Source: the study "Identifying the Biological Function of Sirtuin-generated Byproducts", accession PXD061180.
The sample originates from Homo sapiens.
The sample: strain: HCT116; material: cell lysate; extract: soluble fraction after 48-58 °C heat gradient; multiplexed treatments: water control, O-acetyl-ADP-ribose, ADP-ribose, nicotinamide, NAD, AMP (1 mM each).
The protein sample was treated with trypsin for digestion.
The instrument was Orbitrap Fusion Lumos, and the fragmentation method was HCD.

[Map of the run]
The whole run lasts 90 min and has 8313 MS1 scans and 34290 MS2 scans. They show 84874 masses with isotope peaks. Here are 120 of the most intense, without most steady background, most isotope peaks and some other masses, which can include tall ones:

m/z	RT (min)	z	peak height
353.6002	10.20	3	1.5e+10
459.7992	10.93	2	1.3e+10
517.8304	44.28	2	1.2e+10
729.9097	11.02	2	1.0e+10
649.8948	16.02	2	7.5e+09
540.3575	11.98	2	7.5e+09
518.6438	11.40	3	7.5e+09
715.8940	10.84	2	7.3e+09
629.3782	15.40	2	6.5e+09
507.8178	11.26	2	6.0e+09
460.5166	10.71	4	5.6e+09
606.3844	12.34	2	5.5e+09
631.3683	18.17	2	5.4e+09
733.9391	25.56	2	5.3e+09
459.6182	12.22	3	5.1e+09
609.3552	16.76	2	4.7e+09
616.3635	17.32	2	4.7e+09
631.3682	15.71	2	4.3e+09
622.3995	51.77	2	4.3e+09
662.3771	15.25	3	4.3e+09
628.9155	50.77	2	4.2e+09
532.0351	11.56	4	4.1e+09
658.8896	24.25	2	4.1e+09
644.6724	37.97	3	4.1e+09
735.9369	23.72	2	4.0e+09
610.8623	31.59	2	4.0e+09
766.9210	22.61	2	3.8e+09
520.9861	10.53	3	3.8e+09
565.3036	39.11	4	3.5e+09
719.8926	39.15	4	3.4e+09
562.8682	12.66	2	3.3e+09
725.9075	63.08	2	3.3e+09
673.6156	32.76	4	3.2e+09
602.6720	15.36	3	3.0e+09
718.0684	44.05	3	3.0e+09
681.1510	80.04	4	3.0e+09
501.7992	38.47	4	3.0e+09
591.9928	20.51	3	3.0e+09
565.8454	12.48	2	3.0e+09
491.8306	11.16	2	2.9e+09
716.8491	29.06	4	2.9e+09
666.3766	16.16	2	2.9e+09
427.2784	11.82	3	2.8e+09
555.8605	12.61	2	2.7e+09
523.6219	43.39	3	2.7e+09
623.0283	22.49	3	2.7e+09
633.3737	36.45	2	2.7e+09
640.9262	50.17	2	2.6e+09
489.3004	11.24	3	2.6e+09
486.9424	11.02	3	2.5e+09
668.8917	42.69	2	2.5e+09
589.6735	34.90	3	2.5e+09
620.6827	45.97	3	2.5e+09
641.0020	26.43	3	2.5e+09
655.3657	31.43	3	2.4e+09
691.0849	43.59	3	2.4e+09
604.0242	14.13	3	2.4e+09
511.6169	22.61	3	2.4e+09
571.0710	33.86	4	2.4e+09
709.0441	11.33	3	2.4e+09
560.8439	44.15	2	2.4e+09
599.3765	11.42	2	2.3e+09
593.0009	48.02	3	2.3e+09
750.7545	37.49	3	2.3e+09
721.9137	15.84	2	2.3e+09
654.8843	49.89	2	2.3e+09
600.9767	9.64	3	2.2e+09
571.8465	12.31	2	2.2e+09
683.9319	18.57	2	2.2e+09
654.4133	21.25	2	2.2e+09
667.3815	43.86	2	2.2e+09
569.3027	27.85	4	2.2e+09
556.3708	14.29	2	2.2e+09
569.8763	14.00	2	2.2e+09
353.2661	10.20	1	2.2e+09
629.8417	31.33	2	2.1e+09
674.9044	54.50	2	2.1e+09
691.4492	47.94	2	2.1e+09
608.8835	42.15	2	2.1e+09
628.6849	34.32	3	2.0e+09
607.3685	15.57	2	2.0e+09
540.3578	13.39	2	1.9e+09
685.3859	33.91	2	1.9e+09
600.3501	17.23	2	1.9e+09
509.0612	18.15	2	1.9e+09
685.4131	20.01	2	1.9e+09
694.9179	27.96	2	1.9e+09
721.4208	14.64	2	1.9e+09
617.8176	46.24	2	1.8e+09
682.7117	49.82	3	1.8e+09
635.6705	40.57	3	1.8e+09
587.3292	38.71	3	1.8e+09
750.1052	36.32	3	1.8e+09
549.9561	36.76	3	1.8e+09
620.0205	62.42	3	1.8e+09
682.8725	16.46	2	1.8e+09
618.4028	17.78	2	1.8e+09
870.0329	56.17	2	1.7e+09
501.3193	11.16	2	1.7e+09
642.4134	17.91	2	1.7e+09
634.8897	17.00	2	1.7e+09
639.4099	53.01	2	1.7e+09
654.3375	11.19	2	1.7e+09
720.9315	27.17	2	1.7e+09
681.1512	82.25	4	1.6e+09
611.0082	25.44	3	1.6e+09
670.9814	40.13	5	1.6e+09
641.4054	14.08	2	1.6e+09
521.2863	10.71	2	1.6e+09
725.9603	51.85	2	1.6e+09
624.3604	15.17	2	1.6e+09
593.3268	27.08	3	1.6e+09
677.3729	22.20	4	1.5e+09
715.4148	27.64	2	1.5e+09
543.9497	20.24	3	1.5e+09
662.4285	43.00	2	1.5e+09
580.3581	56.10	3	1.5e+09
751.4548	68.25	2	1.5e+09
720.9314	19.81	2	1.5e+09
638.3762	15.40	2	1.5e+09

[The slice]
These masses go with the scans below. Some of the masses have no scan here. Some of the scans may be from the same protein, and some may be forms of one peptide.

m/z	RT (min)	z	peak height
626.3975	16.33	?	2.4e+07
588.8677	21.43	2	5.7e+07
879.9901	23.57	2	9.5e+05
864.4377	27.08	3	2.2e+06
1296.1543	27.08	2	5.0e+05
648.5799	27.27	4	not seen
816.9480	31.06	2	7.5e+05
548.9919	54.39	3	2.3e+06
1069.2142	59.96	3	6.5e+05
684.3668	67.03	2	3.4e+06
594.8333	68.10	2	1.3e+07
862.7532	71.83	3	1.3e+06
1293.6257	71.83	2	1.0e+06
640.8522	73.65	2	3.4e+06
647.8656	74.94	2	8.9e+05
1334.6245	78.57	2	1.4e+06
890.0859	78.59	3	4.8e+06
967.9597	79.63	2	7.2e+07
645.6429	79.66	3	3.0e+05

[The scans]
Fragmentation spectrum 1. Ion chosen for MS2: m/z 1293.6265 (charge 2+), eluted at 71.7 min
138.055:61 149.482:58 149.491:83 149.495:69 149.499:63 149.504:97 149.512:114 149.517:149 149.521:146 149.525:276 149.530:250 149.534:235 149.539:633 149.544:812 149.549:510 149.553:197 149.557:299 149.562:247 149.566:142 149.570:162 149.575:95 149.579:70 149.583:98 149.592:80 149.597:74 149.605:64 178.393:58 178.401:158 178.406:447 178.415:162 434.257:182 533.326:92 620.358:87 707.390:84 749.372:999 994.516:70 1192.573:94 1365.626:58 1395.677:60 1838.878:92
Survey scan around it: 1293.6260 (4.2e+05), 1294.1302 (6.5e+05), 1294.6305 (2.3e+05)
Marked peaks: y6 at 749.372, y10 at 1192.573, b1 at 434.257, b2 at 533.326, b3 at 620.358, b4 at 707.390, b6 at 994.516
Sequences that fit:
- (tmtpro)-EVSSWTVEGDINTDPWAGYR - strong, 90%
Protein: Methionine aminopeptidase 1 (METAP1, P53582)

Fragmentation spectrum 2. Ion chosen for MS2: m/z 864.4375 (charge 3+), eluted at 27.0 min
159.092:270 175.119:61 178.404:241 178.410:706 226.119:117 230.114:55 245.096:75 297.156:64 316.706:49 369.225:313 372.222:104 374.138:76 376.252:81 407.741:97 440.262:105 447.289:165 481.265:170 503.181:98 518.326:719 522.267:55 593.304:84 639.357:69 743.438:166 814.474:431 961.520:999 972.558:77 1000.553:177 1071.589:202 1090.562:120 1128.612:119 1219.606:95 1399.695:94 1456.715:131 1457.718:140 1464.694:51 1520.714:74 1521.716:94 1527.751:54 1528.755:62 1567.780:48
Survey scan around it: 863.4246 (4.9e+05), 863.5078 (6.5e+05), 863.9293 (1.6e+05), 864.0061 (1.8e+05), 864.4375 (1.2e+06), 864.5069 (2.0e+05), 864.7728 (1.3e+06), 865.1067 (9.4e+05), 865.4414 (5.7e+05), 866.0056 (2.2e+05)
Marked peaks: y1 at 175.119, y3 at 369.225, y4 at 440.262, y6 at 639.357, y9 at 961.520, y9^2+ at 481.265, y10 at 1090.562, y11 at 1219.606, y14 at 1520.714, b1 at 376.252, b2 at 447.289, b3 at 518.326, b5 at 743.438, b6 at 814.474, b7 at 1000.553, b8 at 1071.589, b9 at 1128.612, y13-CH4SO at 1399.695, y14-CH4SO at 1456.715, y15-CH4SO at 1527.751, a7 at 972.558, int(PQ) at 226.119, int(PM(ox)) at 245.096, int(APQ) at 297.156, int(PM(ox)E) at 374.138, int(PM(ox)EE) at 503.181, int(PPQAQ) at 522.267, int(PPQAQA) at 593.304, imm. W at 159.092, y14-CH4SO M+1 at 1457.718, y14 M+1 at 1521.716, y15-CH4SO M+1 at 1528.755
Sequences that fit:
- (tmtpro)-AAAPQAWAGPM(ox)EEPPQAQAPPR - very strong, 99%
Protein: Drebrin (DBN1, Q16643)

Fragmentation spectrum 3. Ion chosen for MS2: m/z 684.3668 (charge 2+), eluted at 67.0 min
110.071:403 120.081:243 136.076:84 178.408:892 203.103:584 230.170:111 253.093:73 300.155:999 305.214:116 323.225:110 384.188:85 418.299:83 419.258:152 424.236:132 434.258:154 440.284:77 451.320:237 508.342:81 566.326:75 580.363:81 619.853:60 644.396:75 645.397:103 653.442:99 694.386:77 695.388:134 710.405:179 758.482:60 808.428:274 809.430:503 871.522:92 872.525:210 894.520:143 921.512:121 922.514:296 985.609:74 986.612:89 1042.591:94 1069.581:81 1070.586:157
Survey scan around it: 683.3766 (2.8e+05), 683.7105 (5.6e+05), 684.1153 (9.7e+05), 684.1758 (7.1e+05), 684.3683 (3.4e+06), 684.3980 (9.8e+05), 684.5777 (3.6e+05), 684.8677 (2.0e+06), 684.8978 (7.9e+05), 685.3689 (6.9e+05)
Marked peaks: y2 at 203.103, y3 at 300.155, b1 at 419.258, b2 at 566.326, b3 at 694.386, b4 at 808.428, b5 at 921.512, imm. F at 120.081, intact tag at 305.214
Sequences that fit:
- (tmtpro)-NFQNIFPPS - very strong, 99%
Protein: Polypyrimidine tract-binding protein 1 (PTBP1, P26599) (or a close relative)

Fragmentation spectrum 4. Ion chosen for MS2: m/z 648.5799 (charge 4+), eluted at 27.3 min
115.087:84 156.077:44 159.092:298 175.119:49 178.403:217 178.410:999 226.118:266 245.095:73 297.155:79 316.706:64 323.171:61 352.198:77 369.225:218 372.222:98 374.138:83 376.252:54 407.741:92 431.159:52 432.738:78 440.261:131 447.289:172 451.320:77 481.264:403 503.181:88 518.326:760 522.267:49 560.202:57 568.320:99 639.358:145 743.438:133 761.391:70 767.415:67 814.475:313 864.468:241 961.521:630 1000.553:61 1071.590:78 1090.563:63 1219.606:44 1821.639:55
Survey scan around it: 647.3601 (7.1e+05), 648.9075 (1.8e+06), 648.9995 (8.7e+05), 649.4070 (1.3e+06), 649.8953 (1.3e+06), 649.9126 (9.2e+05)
Same neutral mass as scan 2, in a different charge state and at about the same time. The peaks in common include that scan's y1, y3, y4, y6, y9, y9^2+, y10 and y11.
Marked peaks: y1 at 175.119, y3 at 369.225, y4 at 440.261, y5 at 568.320, y6 at 639.358, y7 at 767.415, y8 at 864.468, y8^2+ at 432.738, y9 at 961.521, y9^2+ at 481.264, y10 at 1090.563, y11 at 1219.606, b1 at 376.252, b2 at 447.289, b3 at 518.326, b5 at 743.438, b6 at 814.475, b7 at 1000.553, b8 at 1071.590, y3-NH3 at 352.198, int(PQ) at 226.118, int(PM(ox)) at 245.095, int(APQ) at 297.155, int(PPQ) at 323.171, int(PM(ox)E) at 374.138, int(GPM(ox)E) at 431.159, int(PM(ox)EE) at 503.181, int(PPQAQ) at 522.267, imm. W at 159.092
Sequences that fit:
- (tmtpro)-AAAPQAWAGPM(ox)EEPPQAQAPPR - very strong, 99%
Protein: Drebrin (DBN1, Q16643)

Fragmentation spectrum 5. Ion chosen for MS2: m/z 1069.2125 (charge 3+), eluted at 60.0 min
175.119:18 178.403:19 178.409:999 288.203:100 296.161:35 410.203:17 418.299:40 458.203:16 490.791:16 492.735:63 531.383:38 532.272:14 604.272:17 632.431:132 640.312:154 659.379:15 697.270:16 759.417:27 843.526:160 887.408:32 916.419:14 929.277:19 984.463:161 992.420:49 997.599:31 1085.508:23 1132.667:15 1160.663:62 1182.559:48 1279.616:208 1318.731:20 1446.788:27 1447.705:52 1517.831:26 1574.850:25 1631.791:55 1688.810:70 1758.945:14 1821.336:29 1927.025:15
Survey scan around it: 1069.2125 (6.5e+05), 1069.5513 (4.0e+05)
Marked peaks: y1 at 175.119, y2 at 288.203, y4 at 532.272, y7 at 887.408, y8 at 984.463, y8^2+ at 492.735, y9 at 1085.508, y10 at 1182.559, y11 at 1279.616, y11^2+ at 640.312, y13 at 1447.705, y15 at 1631.791, y16 at 1688.810, b1 at 418.299, b2 at 531.383, b3 at 632.431, b5 at 843.526, b7 at 997.599, b8 at 1160.663, b10 at 1318.731, b11 at 1446.788, b12 at 1517.831, b13 at 1574.850, b15 at 1758.945, b17 at 1927.025, a8 at 1132.667, int(PPT) at 296.161, int(TPNP) at 410.203, int(PGYGTQ) at 604.272, int(PPEEED) at 697.270
Sequences that fit:
- (tmtpro)-LLTPNPGYGTQAGPSPAPPTPPEEEDLR - very strong, 99%
Protein: Mucolipin-1 (MCOLN1, Q9GZU1)

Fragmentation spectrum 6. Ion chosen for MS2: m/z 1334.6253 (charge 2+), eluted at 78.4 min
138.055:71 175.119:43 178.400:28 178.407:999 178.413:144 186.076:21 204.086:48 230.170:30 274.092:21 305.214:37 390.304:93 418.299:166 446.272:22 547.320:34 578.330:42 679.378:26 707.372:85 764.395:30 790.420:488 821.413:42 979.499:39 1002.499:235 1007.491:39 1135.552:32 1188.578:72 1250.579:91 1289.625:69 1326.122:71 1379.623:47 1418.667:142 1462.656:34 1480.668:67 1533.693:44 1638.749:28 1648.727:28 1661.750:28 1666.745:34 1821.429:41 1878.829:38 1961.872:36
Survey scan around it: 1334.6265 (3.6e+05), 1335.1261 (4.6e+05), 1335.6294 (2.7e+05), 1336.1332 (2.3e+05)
Marked peaks: y1 at 175.119, y4 at 446.272, y5 at 547.320, y7 at 790.420, y9 at 1002.499, y10 at 1188.578, y11 at 1289.625, y12 at 1418.667, y13 at 1533.693, y14 at 1661.750, y17 at 1961.872, b1 at 418.299, b2 at 578.330, b3 at 707.372, b4 at 764.395, b5 at 821.413, b6 at 1007.491, b7 at 1135.552, b8 at 1250.579, b9 at 1379.623, b10 at 1480.668, b11 at 1666.745, b13 at 1878.829, b10-H2O at 1462.656, b11-H2O at 1648.727, a1 at 390.304, a3 at 679.378, a6 at 979.499, a11 at 1638.749, p-NH3^2+ at 1326.122, intact tag at 305.214
Sequences that fit:
- (tmtpro)-IC(cam)EGGWQDETWPDGWTAVTR - very strong, 99%
Protein: Methionine aminopeptidase 1 (METAP1, P53582)

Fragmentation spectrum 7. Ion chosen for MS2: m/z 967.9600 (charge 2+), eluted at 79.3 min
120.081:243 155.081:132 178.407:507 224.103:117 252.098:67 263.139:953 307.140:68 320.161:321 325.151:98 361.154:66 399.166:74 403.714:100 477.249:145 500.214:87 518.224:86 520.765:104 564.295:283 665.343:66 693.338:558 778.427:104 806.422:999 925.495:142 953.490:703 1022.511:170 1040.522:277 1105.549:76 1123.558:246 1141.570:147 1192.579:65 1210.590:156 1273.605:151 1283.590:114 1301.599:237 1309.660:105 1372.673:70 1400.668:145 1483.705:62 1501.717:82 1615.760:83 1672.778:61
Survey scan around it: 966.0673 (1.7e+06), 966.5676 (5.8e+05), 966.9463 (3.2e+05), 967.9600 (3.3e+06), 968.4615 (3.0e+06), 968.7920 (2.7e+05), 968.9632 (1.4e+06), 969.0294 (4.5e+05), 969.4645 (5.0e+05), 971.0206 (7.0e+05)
Marked peaks: y2 at 263.139, y3 at 320.161, b3 at 564.295, b4 at 693.338, b5 at 806.422, b6 at 953.490, b7 at 1040.522, b8 at 1141.570, b9 at 1301.599, b10 at 1400.668, b11 at 1501.717, b12 at 1615.760, b13 at 1672.778, y5-NH3 at 518.224, b7-H2O at 1022.511, b8-H2O at 1123.558, b9-H2O at 1283.590, b11-H2O at 1483.705, a4 at 665.343, a5 at 778.427, a6 at 925.495, a9 at 1273.605, a10 at 1372.673, int(GP) at 155.081, int(TC(cam)V) at 361.154, imm. F at 120.081
Sequences that fit:
- (tmtpro)-GSDELFSTC(cam)VTNGPF - very strong, 99%
Protein: Polypyrimidine tract-binding protein 1 (PTBP1, P26599)

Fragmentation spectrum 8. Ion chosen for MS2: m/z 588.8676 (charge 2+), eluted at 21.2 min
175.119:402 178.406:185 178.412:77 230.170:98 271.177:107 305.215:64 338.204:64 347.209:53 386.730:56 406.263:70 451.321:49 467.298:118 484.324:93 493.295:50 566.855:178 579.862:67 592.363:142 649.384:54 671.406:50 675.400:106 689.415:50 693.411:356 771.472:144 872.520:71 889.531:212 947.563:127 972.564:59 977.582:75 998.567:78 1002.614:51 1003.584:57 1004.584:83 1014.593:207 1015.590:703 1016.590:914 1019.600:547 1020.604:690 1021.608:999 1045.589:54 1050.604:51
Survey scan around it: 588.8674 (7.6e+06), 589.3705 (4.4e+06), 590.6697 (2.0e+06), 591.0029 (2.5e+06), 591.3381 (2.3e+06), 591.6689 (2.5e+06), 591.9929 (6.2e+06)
Marked peaks: y1 at 175.119, y4 at 484.324, y7 at 771.472, b1 at 406.263, b2 at 493.295, b3 at 592.363, b4 at 693.411, b6 at 889.531, b7 at 1002.614, y2-NH3 at 271.177, y4-NH3 at 467.298, b4-H2O at 675.400, p-H2O^2+ at 579.862, intact tag at 305.215
Sequences that fit:
- (tmtpro)-TSVTPVLR - very strong, 99%
Protein: Polypyrimidine tract-binding protein 1 (PTBP1, P26599)

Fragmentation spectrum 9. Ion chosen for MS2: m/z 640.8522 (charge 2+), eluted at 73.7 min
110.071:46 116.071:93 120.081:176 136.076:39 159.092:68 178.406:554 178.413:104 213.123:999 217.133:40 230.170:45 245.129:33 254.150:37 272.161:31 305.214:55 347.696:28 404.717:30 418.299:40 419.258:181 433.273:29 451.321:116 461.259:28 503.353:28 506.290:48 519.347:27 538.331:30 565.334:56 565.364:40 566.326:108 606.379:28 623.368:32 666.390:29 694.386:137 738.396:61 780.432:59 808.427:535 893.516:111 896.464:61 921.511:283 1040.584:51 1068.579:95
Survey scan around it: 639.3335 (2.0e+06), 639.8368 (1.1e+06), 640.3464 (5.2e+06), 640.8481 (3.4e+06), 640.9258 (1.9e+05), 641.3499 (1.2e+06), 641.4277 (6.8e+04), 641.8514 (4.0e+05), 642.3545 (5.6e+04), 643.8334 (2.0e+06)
Relative to scan 3, the neutral mass is about 87.03 Da lighter. Recurring here: that scan's b1, b2, b3, b4 and b5. Moved by the same mass: that scan's y2 to 116.071 (y1 here), y3 to 213.123 (y2 here).
Marked peaks: y1 at 116.071, y2 at 213.123, b1 at 419.258, b2 at 566.326, b3 at 694.386, b4 at 808.427, b5 at 921.511, b6 at 1068.579, a2 at 538.331, a3 at 666.390, a4 at 780.432, a5 at 893.516, a6 at 1040.584, int(FP-CO) at 217.133, int(FP) at 245.129, imm. F at 120.081, intact tag at 305.214
Sequences that fit:
- (tmtpro)-NFQNIFPP - very strong, 99%
Protein: Polypyrimidine tract-binding protein 1 (PTBP1, P26599) (or a close relative)

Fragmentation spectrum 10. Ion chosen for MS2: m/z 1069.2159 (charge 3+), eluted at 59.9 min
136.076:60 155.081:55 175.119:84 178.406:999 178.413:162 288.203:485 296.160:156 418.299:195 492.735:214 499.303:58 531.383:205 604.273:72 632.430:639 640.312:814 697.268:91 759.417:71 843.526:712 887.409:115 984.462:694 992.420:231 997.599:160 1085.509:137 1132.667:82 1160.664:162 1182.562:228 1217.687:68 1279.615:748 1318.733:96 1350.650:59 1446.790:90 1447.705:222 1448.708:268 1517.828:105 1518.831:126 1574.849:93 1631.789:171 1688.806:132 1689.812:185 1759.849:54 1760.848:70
The same precursor as scan 5 and at about the same time. The peaks in common include that scan's y8^2+, y9, y10, y11, y11^2+, y13, y15 and y16.
Marked peaks: y1 at 175.119, y2 at 288.203, y7 at 887.409, y8 at 984.462, y8^2+ at 492.735, y9 at 1085.509, y10 at 1182.562, y11 at 1279.615, y11^2+ at 640.312, y12 at 1350.650, y13 at 1447.705, y15 at 1631.789, y16 at 1688.806, y17 at 1759.849, b1 at 418.299, b2 at 531.383, b3 at 632.430, b5 at 843.526, b7 at 997.599, b8 at 1160.664, b9 at 1217.687, b10 at 1318.733, b11 at 1446.790, b12 at 1517.828, b13 at 1574.849, a8 at 1132.667, int(PG) at 155.081, int(PPT) at 296.160, int(PGYGTQ) at 604.273, int(PPEEED) at 697.268, imm. Y at 136.076, y13 M+1 at 1448.708, b12 M+1 at 1518.831, y16 M+1 at 1689.812, y17 M+1 at 1760.848
Sequences that fit:
- (tmtpro)-LLTPNPGYGTQAGPSPAPPTPPEEEDLR - very strong, 99%
Protein: Mucolipin-1 (MCOLN1, Q9GZU1)

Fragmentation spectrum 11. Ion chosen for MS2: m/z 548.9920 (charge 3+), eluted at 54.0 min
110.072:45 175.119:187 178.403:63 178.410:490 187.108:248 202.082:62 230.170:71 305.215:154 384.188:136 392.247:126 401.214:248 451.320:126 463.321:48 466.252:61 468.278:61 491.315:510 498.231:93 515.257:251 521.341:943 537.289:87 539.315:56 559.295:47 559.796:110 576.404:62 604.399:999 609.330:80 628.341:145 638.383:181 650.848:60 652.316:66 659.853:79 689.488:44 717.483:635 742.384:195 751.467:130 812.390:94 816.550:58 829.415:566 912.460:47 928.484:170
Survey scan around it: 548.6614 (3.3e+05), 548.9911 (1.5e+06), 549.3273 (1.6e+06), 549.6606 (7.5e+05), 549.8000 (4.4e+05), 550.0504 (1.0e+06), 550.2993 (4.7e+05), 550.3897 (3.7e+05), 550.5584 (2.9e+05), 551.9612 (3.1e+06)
Marked peaks: y1 at 175.119, y3 at 401.214, y4 at 515.257, y5 at 628.341, y6 at 742.384, y7 at 829.415, y8 at 928.484, b1 at 392.247, b2 at 491.315, b3 at 604.399, b4 at 717.483, b5 at 816.550, y3-NH3 at 384.188, y4-NH3 at 498.231, y7-NH3 at 812.390, a2 at 463.321, a3 at 576.404, a4 at 689.488, int(VS) at 187.108, int(SN) at 202.082, intact tag at 305.215
Sequences that fit:
- (tmtpro)-SVLLVSNLNPER - very strong, 99%
Protein: Polypyrimidine tract-binding protein 1 (PTBP1, P26599)

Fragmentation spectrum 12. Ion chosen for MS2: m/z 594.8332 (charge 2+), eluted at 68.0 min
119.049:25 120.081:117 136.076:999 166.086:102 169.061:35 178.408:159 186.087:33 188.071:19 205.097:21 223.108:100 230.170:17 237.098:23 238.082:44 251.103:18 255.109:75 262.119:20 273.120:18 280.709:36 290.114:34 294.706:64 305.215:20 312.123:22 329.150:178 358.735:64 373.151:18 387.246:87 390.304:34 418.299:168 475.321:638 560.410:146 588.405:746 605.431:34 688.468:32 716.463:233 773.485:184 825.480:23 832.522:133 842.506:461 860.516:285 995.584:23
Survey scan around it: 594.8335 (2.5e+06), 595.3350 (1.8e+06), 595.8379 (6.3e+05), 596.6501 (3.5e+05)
Marked peaks: y1 at 166.086, y2 at 329.150, b1 at 418.299, b2 at 475.321, b3 at 588.405, b4 at 716.463, b5 at 773.485, b6 at 860.516, b6-H2O at 842.506, a1 at 390.304, a3 at 560.410, a4 at 688.468, a6 at 832.522, int(QG) at 186.087, int(SY-CO) at 223.108, int(SY) at 251.103, int(QGS-H2O) at 255.109, int(QGS) at 273.120, imm. F at 120.081, imm. Y at 136.076, intact tag at 305.215
Sequences that fit:
- (tmtpro)-LGIQGSYF - very strong, 99%
Protein: Methionine aminopeptidase 1 (METAP1, P53582)

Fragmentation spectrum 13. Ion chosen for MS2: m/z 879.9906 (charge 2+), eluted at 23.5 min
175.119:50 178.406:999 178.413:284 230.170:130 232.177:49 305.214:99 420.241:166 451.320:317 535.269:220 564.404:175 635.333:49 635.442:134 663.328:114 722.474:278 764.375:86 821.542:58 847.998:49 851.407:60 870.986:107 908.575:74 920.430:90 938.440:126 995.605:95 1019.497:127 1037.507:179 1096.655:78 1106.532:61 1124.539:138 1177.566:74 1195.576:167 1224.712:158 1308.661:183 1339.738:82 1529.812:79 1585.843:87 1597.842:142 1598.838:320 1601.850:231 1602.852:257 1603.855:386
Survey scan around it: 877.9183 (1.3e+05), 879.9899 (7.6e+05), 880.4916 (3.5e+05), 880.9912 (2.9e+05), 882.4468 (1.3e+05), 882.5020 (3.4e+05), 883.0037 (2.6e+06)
Marked peaks: y1 at 451.320, y2 at 564.404, y3 at 635.442, y4 at 722.474, y5 at 821.542, y6 at 908.575, y7 at 995.605, y8 at 1096.655, y10 at 1224.712, y11 at 1339.738, b1 at 420.241, b2 at 535.269, b4 at 663.328, b5 at 764.375, b6 at 851.407, b7 at 938.440, b8 at 1037.507, b9 at 1124.539, b10 at 1195.576, b11 at 1308.661, b7-H2O at 920.430, b8-H2O at 1019.497, b9-H2O at 1106.532, b10-H2O at 1177.566, a4 at 635.333, p-H2O^2+ at 870.986, intact tag at 305.214
Sequences that fit:
- (tmtpro)-DDGATSSVSALK(tmtpro) - very strong, 99%
Protein: DNA polymerase epsilon catalytic subunit A (POLE, Q07864)

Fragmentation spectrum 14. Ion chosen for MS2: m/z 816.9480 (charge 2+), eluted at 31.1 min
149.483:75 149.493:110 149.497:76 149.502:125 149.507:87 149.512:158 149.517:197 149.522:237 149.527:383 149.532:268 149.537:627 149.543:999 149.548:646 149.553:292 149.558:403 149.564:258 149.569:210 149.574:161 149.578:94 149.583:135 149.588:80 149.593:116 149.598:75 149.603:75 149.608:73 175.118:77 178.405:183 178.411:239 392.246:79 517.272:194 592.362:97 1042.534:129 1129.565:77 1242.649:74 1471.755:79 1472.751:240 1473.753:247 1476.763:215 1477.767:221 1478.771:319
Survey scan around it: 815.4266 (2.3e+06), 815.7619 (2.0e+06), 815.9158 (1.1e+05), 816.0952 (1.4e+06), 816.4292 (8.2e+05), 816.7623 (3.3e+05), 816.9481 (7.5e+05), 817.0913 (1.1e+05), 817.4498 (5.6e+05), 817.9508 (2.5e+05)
Marked peaks: y1 at 175.118, y4 at 517.272, b1 at 392.246, b3 at 592.362
Sequences that fit:
- (tmtpro)-SLSPAAVADNVER - moderate, 65%
Protein: Bifunctional arginine demethylase and lysyl-hydroxylase JMJD6 (JMJD6, Q6NYC1), if the peptide is right

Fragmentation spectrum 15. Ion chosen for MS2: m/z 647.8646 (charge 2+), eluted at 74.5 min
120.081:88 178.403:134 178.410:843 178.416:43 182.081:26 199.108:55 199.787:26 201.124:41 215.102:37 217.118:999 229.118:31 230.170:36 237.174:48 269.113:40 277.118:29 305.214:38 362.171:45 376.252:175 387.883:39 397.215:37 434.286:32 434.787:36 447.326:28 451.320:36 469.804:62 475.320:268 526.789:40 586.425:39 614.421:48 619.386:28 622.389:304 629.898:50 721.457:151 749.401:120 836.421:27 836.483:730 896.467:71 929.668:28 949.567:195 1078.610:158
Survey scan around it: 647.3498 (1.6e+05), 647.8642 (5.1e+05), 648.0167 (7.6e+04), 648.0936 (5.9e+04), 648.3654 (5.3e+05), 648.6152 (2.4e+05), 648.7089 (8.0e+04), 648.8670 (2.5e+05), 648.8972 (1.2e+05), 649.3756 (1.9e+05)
Marked peaks: y2 at 217.118, b1 at 376.252, b2 at 475.320, b3 at 622.389, b4 at 721.457, b5 at 836.483, b6 at 949.567, b7 at 1078.610, y2-H2O at 199.108, a2 at 447.326, int(DL-CO) at 201.124, int(VD) at 215.102, int(DL) at 229.118, int(FVD) at 362.171, imm. F at 120.081, intact tag at 305.214
Sequences that fit:
- (tmtpro)-AVFVDLEPT - very strong, 99%
Protein: Tubulin alpha-1B chain (TUBA1B, P68363) (or a close relative)

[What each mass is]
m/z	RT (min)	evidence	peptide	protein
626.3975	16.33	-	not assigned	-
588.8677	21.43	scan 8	(tmtpro)-TSVTPVLR	PTBP1
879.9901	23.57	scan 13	(tmtpro)-DDGATSSVSALK(tmtpro)	POLE
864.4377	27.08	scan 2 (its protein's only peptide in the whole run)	(tmtpro)-AAAPQAWAGPM(ox)EEPPQAQAPPR	DBN1 (rests on one peptide)
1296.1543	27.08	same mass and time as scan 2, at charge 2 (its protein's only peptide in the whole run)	(tmtpro)-AAAPQAWAGPM(ox)EEPPQAQAPPR	DBN1 (rests on one peptide)
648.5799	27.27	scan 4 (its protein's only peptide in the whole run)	(tmtpro)-AAAPQAWAGPM(ox)EEPPQAQAPPR	DBN1 (rests on one peptide)
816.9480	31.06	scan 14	(tmtpro)-SLSPAAVADNVER (uncertain)	JMJD6, if the peptide is right
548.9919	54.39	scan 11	(tmtpro)-SVLLVSNLNPER	PTBP1
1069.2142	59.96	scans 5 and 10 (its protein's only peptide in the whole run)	(tmtpro)-LLTPNPGYGTQAGPSPAPPTPPEEEDLR	MCOLN1 (rests on one peptide)
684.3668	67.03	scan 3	(tmtpro)-NFQNIFPPS	PTBP1 (or a close relative)
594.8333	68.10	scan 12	(tmtpro)-LGIQGSYF	METAP1
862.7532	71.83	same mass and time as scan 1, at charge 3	(tmtpro)-EVSSWTVEGDINTDPWAGYR	METAP1
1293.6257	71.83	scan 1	(tmtpro)-EVSSWTVEGDINTDPWAGYR	METAP1
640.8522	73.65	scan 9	(tmtpro)-NFQNIFPP	PTBP1 (or a close relative)
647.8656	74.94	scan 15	(tmtpro)-AVFVDLEPT	TUBA1B (or a close relative)
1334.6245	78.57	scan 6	(tmtpro)-IC(cam)EGGWQDETWPDGWTAVTR	METAP1
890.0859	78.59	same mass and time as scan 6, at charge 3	(tmtpro)-IC(cam)EGGWQDETWPDGWTAVTR	METAP1
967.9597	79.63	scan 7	(tmtpro)-GSDELFSTC(cam)VTNGPF	PTBP1
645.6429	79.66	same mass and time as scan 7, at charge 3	(tmtpro)-GSDELFSTC(cam)VTNGPF	PTBP1

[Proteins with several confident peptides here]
- Scans 1, 6 and 12: 3 peptides of Methionine aminopeptidase 1 (METAP1, P53582). These scans cover residues 28-35, 63-82 and 330-349 of its 386 residues.
- Scans 3, 7, 8, 9 and 11: 5 peptides of Polypyrimidine tract-binding protein 1 (PTBP1, P26599). These scans cover residues 15-29, 115-122, 363-374 and 471-479 of its 557 residues. 2 of the peptides could also come from a close relative.